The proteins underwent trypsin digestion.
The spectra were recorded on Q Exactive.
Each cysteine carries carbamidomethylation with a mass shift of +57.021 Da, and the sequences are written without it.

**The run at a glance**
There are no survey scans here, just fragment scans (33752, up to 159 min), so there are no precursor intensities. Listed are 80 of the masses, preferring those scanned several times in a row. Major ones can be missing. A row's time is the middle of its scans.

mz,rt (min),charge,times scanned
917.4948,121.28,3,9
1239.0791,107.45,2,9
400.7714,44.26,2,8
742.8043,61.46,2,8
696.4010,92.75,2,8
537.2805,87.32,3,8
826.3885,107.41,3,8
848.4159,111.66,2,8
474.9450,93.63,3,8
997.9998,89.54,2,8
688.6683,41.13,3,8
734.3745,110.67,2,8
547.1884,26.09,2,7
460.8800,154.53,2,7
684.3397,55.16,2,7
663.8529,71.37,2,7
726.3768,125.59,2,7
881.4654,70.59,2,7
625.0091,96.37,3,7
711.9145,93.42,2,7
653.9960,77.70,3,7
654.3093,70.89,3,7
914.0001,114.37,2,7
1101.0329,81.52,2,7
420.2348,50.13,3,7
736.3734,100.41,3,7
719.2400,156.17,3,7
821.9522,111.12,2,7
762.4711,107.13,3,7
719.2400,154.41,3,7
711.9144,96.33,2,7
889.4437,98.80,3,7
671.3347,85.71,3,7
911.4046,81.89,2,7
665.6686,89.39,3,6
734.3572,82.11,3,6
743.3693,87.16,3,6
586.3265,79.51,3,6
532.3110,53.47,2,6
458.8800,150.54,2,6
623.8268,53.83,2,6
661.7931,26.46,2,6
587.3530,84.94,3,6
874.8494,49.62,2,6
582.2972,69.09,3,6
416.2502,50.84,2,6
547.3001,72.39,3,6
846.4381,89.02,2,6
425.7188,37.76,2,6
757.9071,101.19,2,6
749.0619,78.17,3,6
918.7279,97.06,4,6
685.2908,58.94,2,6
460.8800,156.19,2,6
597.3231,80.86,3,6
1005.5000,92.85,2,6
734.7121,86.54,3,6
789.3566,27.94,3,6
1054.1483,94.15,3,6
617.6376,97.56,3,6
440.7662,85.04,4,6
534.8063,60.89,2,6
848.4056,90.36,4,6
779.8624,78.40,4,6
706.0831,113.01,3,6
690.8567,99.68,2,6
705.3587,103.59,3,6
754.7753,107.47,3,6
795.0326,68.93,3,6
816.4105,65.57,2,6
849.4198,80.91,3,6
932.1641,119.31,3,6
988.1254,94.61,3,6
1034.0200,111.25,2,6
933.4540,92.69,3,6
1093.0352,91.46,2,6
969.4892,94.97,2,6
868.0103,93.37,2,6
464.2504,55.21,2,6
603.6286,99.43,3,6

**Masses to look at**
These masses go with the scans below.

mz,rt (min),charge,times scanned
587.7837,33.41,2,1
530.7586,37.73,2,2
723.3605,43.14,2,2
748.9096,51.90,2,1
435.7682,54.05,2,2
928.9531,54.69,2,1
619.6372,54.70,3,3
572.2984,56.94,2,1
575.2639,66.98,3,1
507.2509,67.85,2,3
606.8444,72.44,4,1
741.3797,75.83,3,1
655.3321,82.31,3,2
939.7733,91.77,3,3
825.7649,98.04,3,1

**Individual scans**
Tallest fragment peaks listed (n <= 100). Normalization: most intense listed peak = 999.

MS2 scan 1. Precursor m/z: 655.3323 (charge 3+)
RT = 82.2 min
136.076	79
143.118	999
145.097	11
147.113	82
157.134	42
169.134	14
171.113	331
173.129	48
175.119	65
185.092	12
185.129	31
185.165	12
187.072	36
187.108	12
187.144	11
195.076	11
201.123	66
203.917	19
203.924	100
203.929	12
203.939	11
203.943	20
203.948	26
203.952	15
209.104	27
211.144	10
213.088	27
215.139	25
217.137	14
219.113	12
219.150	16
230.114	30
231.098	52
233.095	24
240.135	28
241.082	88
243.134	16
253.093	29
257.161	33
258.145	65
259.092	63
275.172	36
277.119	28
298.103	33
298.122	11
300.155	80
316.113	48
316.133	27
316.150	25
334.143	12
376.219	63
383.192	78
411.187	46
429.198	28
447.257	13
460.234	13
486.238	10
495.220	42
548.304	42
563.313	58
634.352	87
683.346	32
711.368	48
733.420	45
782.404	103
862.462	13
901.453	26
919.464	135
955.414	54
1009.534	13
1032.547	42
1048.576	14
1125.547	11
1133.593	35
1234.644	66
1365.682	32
Matches:
1. GIEEGLMTTIHAYTATQK [99%]
Fragment ions:
* 136.076 = immonium Y
* 143.118 = a2
* 147.113 = y1
* 171.113 = b2
* 187.072 = int. EG
* 187.144 = int. TI-CO
* 209.104 = int. HA
* 215.139 = int. TI
* 230.114 = int. TQ
* 231.098 = int. EE-CO
* 233.095 = int. MT
* 241.082 = int. EE-H2O
* 243.134 = int. IE
* 257.161 = y2-H2O
* 258.145 = y2-NH3
* 259.092 = int. EE
* 275.172 = y2
* 298.103 = int. EEG-H2O
* 300.155 = b3
* 316.113 = int. EEG
* 316.133 = int. MTT-H2O
* 334.143 = int. MTT
* 376.219 = y3
* 383.192 = y7-NH3^2
* 411.187 = b4-H2O
* 429.198 = b4
* 447.257 = y4
* 460.234 = y8^2
* 548.304 = y5
* 683.346 = y12^2
* 711.368 = y6
* 782.404 = y7
* 901.453 = y8-H2O
* 919.464 = y8
* 1032.547 = y9
* 1133.593 = y10
* 1234.644 = y11
* 1365.682 = y12

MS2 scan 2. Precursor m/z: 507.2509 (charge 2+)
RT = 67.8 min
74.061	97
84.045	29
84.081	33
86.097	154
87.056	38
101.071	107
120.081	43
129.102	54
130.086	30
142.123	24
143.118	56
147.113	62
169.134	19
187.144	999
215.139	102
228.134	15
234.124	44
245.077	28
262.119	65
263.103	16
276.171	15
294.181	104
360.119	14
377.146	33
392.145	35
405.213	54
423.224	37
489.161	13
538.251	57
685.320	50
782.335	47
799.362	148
Matches:
1. TLNFDEFK [99%]
Fragment ions:
* 74.061 = a1
* 84.045 = immonium E-H2O
* 84.081 = immonium K-NH3
* 86.097 = immonium L/I
* 87.056 = immonium N
* 120.081 = immonium F
* 129.102 = y1-H2O
* 130.086 = y1-NH3
* 147.113 = y1
* 187.144 = a2
* 215.139 = b2
* 228.134 = int. LN
* 234.124 = int. NF-CO
* 245.077 = int. DE
* 262.119 = int. NF
* 263.103 = int. FD
* 276.171 = y2-H2O
* 294.181 = y2
* 377.146 = int. NFD
* 392.145 = int. FDE
* 405.213 = y3-H2O
* 423.224 = y3
* 538.251 = y4
* 685.320 = y5
* 782.335 = y6-NH3
* 799.362 = y6

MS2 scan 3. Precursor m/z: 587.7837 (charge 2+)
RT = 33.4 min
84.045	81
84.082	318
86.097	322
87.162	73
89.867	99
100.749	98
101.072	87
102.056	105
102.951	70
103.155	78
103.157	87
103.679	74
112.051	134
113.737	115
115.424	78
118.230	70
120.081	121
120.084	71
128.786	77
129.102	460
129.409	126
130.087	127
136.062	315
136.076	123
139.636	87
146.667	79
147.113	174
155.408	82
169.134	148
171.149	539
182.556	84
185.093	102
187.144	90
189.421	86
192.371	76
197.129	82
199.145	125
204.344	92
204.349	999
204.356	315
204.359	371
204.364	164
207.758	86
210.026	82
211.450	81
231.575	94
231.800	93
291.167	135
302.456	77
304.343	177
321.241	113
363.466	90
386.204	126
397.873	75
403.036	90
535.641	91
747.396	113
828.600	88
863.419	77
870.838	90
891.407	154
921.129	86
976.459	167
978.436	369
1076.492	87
Matches:
1. VPSDNELEGSK [90%]
Fragment ions:
* 84.045 = immonium E-H2O
* 84.082 = immonium K-NH3
* 86.097 = immonium L/I
* 102.056 = immonium E
* 129.102 = y1-H2O
* 130.087 = y1-NH3
* 147.113 = y1
* 169.134 = a2
* 197.129 = b2
* 291.167 = y3
* 891.407 = y8
* 978.436 = y9

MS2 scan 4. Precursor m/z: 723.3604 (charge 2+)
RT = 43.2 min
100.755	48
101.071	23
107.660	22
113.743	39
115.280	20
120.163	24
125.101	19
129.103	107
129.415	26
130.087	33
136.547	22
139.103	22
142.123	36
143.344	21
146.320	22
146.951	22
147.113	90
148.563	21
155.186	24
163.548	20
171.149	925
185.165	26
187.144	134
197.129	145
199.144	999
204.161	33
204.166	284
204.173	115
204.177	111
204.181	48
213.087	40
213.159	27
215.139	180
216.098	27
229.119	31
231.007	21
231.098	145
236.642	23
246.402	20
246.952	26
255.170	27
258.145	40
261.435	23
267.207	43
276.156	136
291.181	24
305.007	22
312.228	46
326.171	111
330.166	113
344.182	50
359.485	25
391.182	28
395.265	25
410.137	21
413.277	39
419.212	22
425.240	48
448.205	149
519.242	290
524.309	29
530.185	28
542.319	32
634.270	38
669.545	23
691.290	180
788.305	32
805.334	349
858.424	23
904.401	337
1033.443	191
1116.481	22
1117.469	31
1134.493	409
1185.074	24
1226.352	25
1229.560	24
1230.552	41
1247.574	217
Matches:
1. VVITEVNGDAGDEK [99%]
Fragment ions:
* 129.103 = y1-H2O
* 130.087 = y1-NH3
* 147.113 = y1
* 171.149 = a2
* 185.165 = int. VI-CO
* 187.144 = int. IT-CO
* 197.129 = int. IT-H2O
* 199.144 = b2
* 213.087 = int. TE-H2O
* 213.159 = int. VI
* 215.139 = int. IT
* 229.119 = int. EV
* 231.098 = int. TE
* 258.145 = y2-H2O
* 276.156 = y2
* 312.228 = b3
* 326.171 = int. ITE-H2O
* 330.166 = int. TEV
* 344.182 = int. ITE
* 391.182 = y3
* 395.265 = b4-H2O
* 413.277 = b4
* 448.205 = y4
* 519.242 = y5
* 524.309 = b5-H2O
* 542.319 = b5
* 634.270 = y6
* 691.290 = y7
* 788.305 = y8-NH3
* 805.334 = y8
* 904.401 = y9
* 1033.443 = y10
* 1116.481 = y11-H2O
* 1117.469 = y11-NH3
* 1134.493 = y11
* 1229.560 = y12-H2O
* 1230.552 = y12-NH3
* 1247.574 = y12

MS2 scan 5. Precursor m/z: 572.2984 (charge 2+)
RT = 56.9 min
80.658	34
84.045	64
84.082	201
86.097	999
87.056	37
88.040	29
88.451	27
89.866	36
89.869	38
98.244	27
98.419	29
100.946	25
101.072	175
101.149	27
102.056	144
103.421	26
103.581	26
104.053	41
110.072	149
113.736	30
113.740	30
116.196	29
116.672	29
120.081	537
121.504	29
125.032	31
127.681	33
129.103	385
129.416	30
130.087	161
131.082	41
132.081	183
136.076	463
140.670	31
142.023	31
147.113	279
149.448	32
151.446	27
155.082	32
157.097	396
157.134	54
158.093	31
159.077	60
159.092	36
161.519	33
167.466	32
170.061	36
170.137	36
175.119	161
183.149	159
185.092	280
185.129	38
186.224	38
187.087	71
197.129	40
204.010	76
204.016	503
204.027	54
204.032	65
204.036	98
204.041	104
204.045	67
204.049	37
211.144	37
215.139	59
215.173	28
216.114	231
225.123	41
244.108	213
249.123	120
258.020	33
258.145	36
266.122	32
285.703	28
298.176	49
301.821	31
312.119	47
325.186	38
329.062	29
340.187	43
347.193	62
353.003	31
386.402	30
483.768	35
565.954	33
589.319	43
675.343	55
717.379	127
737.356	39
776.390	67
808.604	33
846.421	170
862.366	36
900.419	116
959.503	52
Matches:
1. SPLEQLEAEK [99%]
Fragment ions:
* 84.045 = immonium E-H2O
* 84.082 = immonium K-NH3
* 86.097 = immonium L/I
* 101.072 = immonium Q
* 102.056 = immonium E
* 129.103 = y1-H2O
* 130.087 = y1-NH3
* 147.113 = y1
* 157.097 = a2
* 185.092 = b2
* 258.145 = y2-H2O
* 298.176 = b3
* 340.187 = int. PLE
* 347.193 = y3
* 589.319 = y5
* 717.379 = y6
* 846.421 = y7
* 959.503 = y8

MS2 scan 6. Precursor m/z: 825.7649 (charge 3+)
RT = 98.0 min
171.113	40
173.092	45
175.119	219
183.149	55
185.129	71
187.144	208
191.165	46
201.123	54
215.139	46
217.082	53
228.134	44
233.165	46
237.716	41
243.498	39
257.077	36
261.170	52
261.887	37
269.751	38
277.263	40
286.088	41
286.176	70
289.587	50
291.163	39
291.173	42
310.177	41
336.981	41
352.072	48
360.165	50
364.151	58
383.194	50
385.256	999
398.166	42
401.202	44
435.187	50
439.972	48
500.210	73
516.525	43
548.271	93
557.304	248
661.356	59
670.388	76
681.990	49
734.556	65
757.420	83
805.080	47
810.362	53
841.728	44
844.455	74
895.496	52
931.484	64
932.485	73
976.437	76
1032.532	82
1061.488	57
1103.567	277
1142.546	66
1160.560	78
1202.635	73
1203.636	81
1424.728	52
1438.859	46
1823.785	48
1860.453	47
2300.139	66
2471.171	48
Matches:
1. AITDFIDGGGNVLVATSSSIGDPIR [99%]
Fragment ions:
* 171.113 = int. VA
* 173.092 = int. AT
* 175.119 = y1
* 185.129 = b2
* 187.144 = int. IT-CO
* 201.123 = int. SI
* 215.139 = int. IT
* 217.082 = int. TD
* 286.176 = b3
* 364.151 = int. TDF
* 383.194 = b4-H2O
* 385.256 = y3
* 401.202 = b4
* 548.271 = b5
* 557.304 = y5
* 661.356 = b6
* 670.388 = y6
* 757.420 = y7
* 844.455 = y8
* 931.484 = y9
* 932.485 = y9 isotope
* 1032.532 = y10
* 1061.488 = b11
* 1103.567 = y11
* 1142.546 = b12-H2O
* 1160.560 = b12
* 1202.635 = y12
* 1203.636 = y12 isotope

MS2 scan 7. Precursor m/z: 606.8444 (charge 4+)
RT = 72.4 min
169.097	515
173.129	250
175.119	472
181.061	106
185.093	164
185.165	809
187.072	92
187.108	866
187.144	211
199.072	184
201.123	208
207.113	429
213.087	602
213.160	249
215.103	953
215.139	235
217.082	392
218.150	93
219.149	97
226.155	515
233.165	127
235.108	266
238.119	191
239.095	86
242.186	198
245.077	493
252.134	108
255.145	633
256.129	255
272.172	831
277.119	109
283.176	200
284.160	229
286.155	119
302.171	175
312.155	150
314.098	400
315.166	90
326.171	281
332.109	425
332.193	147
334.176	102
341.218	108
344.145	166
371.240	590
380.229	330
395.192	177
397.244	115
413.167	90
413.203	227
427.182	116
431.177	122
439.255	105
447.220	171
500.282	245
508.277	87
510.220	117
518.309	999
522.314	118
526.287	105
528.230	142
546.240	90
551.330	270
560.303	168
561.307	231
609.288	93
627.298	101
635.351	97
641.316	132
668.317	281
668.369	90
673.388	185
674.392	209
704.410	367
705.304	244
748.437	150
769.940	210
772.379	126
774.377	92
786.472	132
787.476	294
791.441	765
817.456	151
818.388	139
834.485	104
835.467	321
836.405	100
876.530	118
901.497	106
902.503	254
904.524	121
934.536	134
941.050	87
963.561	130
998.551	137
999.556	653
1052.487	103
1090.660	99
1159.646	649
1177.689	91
Matches: unknown

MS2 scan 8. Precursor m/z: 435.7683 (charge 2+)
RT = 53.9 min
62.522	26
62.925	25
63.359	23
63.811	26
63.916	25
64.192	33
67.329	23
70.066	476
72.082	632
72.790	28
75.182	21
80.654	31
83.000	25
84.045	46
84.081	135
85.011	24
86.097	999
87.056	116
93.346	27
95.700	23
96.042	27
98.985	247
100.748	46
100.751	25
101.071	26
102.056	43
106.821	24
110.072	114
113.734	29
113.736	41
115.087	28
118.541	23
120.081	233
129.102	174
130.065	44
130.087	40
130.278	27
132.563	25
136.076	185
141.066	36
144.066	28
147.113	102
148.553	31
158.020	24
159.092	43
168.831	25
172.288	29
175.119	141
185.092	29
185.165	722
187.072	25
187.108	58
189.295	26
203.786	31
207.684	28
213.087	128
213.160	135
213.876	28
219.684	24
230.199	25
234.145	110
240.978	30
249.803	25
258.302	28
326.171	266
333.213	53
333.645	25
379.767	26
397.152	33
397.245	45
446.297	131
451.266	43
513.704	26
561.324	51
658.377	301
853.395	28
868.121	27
Matches:
1. VLPDLSVK [50%]
2. VLPDLVSK [25%]
Fragment ions (first sequence):
* 70.066 = immonium P
* 72.082 = immonium V
* 84.081 = immonium K-NH3
* 86.097 = immonium L/I
* 129.102 = y1-H2O
* 130.087 = y1-NH3
* 147.113 = y1
* 185.092 = int. PD-CO
* 185.165 = a2
* 187.108 = int. SV
* 213.087 = int. PD
* 213.160 = b2
* 326.171 = int. LPD
* 333.213 = y3
* 446.297 = y4
* 561.324 = y5
* 658.377 = y6

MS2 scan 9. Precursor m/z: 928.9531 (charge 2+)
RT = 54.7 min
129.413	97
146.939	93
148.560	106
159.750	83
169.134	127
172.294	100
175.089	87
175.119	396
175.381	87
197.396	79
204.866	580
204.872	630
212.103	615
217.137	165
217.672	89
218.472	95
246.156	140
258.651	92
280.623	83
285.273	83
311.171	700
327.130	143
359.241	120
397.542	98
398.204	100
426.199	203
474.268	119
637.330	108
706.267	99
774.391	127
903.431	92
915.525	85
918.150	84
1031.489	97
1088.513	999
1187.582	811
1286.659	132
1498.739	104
Matches:
1. IMDPNVVGQEHYEVAR [99%]
Fragment ions:
* 175.119 = y1
* 217.137 = a2
* 246.156 = y2
* 311.171 = int. PNV
* 327.130 = int. DPN
* 426.199 = int. DPNV
* 474.268 = y4
* 637.330 = y5
* 774.391 = y6
* 903.431 = y7
* 1031.489 = y8
* 1088.513 = y9
* 1187.582 = y10
* 1286.659 = y11

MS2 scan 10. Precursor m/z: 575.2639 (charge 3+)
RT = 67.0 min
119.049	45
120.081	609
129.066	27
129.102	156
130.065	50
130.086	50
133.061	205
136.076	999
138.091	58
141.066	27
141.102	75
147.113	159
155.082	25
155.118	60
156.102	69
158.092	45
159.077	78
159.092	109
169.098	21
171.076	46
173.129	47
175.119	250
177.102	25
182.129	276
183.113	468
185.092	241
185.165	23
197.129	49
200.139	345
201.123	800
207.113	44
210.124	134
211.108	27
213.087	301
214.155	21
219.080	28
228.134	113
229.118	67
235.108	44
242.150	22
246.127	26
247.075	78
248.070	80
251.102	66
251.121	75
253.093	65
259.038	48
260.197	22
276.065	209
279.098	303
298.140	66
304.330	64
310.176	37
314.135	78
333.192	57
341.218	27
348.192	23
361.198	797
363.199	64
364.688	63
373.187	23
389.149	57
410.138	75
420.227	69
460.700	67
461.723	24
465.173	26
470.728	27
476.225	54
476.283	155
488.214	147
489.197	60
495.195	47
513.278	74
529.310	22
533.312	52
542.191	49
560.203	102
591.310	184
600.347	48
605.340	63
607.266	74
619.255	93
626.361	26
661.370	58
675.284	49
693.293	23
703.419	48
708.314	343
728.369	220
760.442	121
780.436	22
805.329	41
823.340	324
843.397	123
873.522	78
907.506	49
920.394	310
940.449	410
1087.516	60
Matches:
1. QVYDMFPDHDLTSR [99%]
Fragment ions:
* 120.081 = immonium F
* 136.076 = immonium Y
* 158.092 = y1-NH3
* 175.119 = y1
* 200.139 = a2
* 210.124 = b2-H2O
* 211.108 = b2-NH3
* 228.134 = b2
* 363.199 = y3
* 364.688 = y6^2
* 373.187 = b3-H2O
* 410.138 = int. YDM
* 461.723 = y8-H2O^2
* 465.173 = int. PDHD
* 470.728 = y8^2
* 476.283 = y4
* 488.214 = b4-H2O
* 489.197 = b4-NH3
* 591.310 = y5
* 619.255 = b5-H2O
* 728.369 = y6
* 843.397 = y7
* 940.449 = y8
* 1087.516 = y9

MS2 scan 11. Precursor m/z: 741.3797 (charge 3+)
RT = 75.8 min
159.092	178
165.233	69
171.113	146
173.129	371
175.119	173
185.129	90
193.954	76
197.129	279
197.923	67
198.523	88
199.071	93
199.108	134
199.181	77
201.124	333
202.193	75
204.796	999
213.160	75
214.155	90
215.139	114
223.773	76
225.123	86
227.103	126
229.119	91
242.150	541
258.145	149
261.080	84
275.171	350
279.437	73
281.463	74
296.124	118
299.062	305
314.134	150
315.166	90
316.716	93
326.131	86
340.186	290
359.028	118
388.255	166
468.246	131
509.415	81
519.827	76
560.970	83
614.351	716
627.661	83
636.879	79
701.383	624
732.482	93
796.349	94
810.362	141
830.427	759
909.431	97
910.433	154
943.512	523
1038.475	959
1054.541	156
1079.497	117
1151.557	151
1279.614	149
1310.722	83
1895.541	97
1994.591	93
Matches:
1. LSDEVHEVELQLESPELQK [99%]
Fragment ions:
* 173.129 = a2
* 199.108 = int. PE-CO
* 201.124 = b2
* 214.155 = int. LQ-CO
* 227.103 = int. PE
* 229.119 = int. EV
* 242.150 = int. LQ
* 258.145 = y2-NH3
* 275.171 = y2
* 296.124 = int. ESP-H2O
* 314.134 = int. ESP
* 340.186 = int. PEL
* 388.255 = y3
* 468.246 = int. PELQ
* 614.351 = y5
* 701.383 = y6
* 810.362 = b7
* 830.427 = y7
* 909.431 = b8
* 943.512 = y8
* 1038.475 = b9
* 1054.541 = y9-NH3
* 1151.557 = b10
* 1279.614 = b11

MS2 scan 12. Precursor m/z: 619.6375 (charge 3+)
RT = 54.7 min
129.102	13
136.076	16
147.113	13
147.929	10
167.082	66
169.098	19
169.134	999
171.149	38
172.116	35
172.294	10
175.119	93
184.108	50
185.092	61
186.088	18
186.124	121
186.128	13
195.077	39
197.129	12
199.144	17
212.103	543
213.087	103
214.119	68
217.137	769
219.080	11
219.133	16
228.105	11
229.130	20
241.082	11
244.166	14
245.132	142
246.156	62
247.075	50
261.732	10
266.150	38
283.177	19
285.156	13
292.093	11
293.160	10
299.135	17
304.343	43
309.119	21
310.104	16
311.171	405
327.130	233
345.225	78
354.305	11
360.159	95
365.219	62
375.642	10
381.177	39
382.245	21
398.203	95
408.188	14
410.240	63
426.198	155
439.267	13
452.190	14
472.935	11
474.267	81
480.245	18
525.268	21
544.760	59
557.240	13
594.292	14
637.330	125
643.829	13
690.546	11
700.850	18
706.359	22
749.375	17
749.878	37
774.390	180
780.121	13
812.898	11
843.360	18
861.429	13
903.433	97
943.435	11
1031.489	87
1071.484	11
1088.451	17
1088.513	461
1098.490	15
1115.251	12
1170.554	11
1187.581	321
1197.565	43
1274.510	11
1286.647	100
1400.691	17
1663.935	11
Same neutral mass as scan 9, at another charge and at about the same time. Recurring here: that scan's y4, y5, y6, y7, y8, y9, y10 and y11.
Matches:
1. IMDPNVVGQEHYEVAR [99%]
Fragment ions:
* 136.076 = immonium Y
* 171.149 = int. VV-CO
* 175.119 = y1
* 184.108 = int. PN-CO
* 185.092 = int. DP-CO
* 186.088 = int. GQ
* 186.124 = int. NV-CO
* 199.144 = int. VV
* 212.103 = int. PN
* 213.087 = int. DP
* 214.119 = int. NV
* 217.137 = a2
* 219.080 = int. MD-CO
* 229.130 = y2-NH3
* 245.132 = b2
* 246.156 = y2
* 247.075 = int. MD
* 285.156 = int. VGQ
* 311.171 = int. PNV
* 327.130 = int. DPN
* 345.225 = y3
* 360.159 = b3
* 410.240 = int. PNVV
* 426.198 = int. DPNV
* 452.190 = int. GQEH
* 474.267 = y4
* 544.760 = y9^2
* 594.292 = y10^2
* 637.330 = y5
* 643.829 = y11^2
* 700.850 = y12^2
* 749.375 = y13^2
* 774.390 = y6
* 903.433 = y7
* 1031.489 = y8
* 1071.484 = y9-NH3
* 1088.513 = y9
* 1170.554 = y10-NH3
* 1187.581 = y10
* 1286.647 = y11
* 1400.691 = y12

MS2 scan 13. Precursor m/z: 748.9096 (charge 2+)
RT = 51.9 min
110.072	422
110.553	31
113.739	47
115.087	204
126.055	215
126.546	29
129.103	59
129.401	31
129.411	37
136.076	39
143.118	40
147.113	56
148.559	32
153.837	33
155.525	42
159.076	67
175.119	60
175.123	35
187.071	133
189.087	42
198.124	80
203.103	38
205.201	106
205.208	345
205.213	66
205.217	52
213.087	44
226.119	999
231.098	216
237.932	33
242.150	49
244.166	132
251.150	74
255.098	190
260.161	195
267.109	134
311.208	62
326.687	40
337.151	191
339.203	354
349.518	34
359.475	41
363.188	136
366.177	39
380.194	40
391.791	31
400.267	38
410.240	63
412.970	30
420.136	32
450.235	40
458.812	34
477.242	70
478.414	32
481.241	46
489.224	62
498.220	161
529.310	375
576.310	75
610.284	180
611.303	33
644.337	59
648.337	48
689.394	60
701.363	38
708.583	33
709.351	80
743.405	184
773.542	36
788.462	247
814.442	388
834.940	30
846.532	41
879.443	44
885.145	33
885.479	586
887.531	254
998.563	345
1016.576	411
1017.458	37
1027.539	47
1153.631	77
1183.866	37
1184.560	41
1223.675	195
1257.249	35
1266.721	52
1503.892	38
Matches:
1. TEIHEVVLVGGSTR [99%]
Fragment ions:
* 110.072 = immonium H
* 175.119 = y1
* 203.103 = a2
* 213.087 = b2-H2O
* 231.098 = b2
* 366.177 = int. HEV
* 380.194 = int. EIH
* 477.242 = y5
* 481.241 = b4
* 576.310 = y6
* 610.284 = b5
* 689.394 = y7
* 709.351 = b6
* 788.462 = y8
* 887.531 = y9
* 998.563 = y10-H2O
* 1016.576 = y10
* 1153.631 = y11
* 1266.721 = y12

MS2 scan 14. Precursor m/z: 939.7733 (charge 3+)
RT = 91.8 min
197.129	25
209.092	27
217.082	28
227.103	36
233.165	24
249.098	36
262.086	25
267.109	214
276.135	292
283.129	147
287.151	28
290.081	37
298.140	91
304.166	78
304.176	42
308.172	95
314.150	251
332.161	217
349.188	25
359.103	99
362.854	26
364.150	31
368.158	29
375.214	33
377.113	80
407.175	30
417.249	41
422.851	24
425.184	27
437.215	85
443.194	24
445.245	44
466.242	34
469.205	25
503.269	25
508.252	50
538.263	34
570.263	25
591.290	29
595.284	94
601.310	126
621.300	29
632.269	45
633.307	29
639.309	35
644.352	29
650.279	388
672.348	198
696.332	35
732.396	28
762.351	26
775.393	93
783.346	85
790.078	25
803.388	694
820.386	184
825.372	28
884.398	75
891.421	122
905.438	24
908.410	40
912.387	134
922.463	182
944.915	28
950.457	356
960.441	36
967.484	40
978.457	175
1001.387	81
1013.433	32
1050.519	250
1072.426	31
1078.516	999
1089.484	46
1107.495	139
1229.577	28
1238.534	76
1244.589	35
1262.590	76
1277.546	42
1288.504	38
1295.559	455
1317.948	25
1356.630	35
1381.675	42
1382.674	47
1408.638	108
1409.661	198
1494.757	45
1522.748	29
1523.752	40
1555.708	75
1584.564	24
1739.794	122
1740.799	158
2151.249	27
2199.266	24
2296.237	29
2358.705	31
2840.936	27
Matches:
1. FRAPEAMFQPSFLGMESAGIHETTY [99%]
Fragment ions:
* 209.092 = int. PE-H2O
* 217.082 = int. ES
* 227.103 = int. PE
* 249.098 = int. HE-H2O
* 267.109 = int. HE
* 276.135 = int. FQ
* 283.129 = y2
* 287.151 = b2-NH3
* 298.140 = int. APE
* 304.176 = b2
* 308.172 = int. GIH
* 314.150 = int. PSF-H2O
* 332.161 = int. PSF
* 368.158 = int. HET
* 375.214 = b3
* 407.175 = int. MFQ
* 437.215 = int. GIHE
* 445.245 = int. PSFL
* 469.205 = int. HETT
* 601.310 = b5
* 632.269 = y5-H2O
* 633.307 = int. PSFLGM
* 644.352 = a6
* 650.279 = y5
* 672.348 = b6
* 696.332 = b12-H2O^2
* 775.393 = a7
* 803.388 = b7
* 820.386 = y7
* 891.421 = y8
* 922.463 = a8
* 950.457 = b8
* 960.441 = y9-H2O
* 978.457 = y9
* 1050.519 = a9
* 1078.516 = b9
* 1089.484 = y10-H2O
* 1107.495 = y10
* 1238.534 = y11
* 1244.589 = b11-H2O
* 1262.590 = b11
* 1277.546 = y12-H2O
* 1295.559 = y12
* 1381.675 = a12
* 1382.674 = a12 isotope
* 1408.638 = y13
* 1409.661 = b12
* 1494.757 = a13
* 1522.748 = b13
* 1523.752 = b13 isotope
* 1555.708 = y14
* 1739.794 = y16
* 1740.799 = y16 isotope

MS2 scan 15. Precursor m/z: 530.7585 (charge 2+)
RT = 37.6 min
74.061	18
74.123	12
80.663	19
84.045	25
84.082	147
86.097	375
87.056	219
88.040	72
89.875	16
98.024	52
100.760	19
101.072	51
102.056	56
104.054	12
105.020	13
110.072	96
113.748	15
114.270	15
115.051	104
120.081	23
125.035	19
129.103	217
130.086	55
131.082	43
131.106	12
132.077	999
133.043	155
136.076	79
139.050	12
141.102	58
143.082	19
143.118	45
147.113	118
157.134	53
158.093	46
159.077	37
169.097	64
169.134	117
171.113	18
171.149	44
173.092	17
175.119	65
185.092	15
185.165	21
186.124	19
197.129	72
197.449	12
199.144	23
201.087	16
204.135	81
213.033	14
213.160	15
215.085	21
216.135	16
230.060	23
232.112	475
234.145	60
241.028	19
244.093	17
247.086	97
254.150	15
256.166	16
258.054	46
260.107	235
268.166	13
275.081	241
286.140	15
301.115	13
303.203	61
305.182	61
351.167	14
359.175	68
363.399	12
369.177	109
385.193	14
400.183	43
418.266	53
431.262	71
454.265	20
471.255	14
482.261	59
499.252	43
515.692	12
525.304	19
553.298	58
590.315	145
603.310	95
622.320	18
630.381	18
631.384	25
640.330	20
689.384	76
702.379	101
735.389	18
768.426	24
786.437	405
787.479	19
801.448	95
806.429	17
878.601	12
Matches:
1. NCPVGDLASK [99%]
Fragment ions:
* 84.082 = immonium K-NH3
* 86.097 = immonium L/I
* 87.056 = a1
* 88.040 = immonium D
* 129.103 = y1-H2O
* 130.086 = y1-NH3
* 133.043 = immonium C(cam)
* 147.113 = y1
* 216.135 = y2-H2O
* 234.145 = y2
* 247.086 = a2
* 254.150 = int. PVG
* 258.054 = b2-NH3
* 275.081 = b2
* 286.140 = int. GDL
* 305.182 = y3
* 369.177 = int. PVGD
* 418.266 = y4
* 482.261 = int. PVGDL
* 553.298 = int. PVGDLA
* 590.315 = y6
* 689.384 = y7
* 768.426 = y8-H2O
* 786.437 = y8

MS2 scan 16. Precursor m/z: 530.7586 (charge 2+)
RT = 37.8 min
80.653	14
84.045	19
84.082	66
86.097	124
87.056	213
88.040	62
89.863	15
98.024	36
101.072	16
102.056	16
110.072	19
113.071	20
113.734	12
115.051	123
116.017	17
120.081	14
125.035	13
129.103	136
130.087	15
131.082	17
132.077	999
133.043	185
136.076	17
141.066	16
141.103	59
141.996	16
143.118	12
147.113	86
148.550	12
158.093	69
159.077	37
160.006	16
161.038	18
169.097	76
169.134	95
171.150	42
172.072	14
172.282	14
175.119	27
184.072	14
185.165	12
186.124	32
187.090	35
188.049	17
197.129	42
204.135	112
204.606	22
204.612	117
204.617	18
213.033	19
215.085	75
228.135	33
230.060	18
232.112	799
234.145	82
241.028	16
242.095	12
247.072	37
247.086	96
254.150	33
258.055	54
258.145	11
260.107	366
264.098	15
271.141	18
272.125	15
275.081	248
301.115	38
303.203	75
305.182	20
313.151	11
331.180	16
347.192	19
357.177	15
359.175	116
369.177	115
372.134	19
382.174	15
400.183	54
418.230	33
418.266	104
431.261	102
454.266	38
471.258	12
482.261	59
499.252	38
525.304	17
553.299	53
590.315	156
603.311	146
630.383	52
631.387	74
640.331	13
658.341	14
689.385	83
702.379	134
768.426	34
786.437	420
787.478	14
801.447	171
The same precursor as scan 15 and at about the same time. The peaks in common include scan 15's b2, y1, y2, y3, y4, y6, y7 and y8.
Matches:
1. NCPVGDLASK [99%]
Fragment ions:
* 84.082 = immonium K-NH3
* 86.097 = immonium L/I
* 87.056 = a1
* 88.040 = immonium D
* 129.103 = y1-H2O
* 130.087 = y1-NH3
* 133.043 = immonium C(cam)
* 147.113 = y1
* 234.145 = y2
* 247.086 = a2
* 254.150 = int. PVG
* 258.055 = b2-NH3
* 258.145 = y5-H2O^2
* 272.125 = int. VGD
* 275.081 = b2
* 305.182 = y3
* 357.177 = int. GDLA
* 369.177 = int. PVGD
* 372.134 = b3
* 418.266 = y4
* 482.261 = int. PVGDL
* 553.299 = int. PVGDLA
* 590.315 = y6
* 689.385 = y7
* 768.426 = y8-H2O
* 786.437 = y8

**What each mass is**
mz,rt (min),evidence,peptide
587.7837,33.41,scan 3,VPSDNELEGSK
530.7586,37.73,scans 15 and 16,NCPVGDLASK
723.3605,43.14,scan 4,VVITEVNGDAGDEK
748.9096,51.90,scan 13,TEIHEVVLVGGSTR
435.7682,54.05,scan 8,VLPDLSVK (uncertain)
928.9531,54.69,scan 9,IMDPNVVGQEHYEVAR
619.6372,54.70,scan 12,IMDPNVVGQEHYEVAR
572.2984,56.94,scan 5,SPLEQLEAEK
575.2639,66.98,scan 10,QVYDMFPDHDLTSR
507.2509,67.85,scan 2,TLNFDEFK
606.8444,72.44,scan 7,unknown
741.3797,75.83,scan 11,LSDEVHEVELQLESPELQK
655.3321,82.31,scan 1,GIEEGLMTTIHAYTATQK
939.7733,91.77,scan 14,FRAPEAMFQPSFLGMESAGIHETTY
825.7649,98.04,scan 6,AITDFIDGGGNVLVATSSSIGDPIR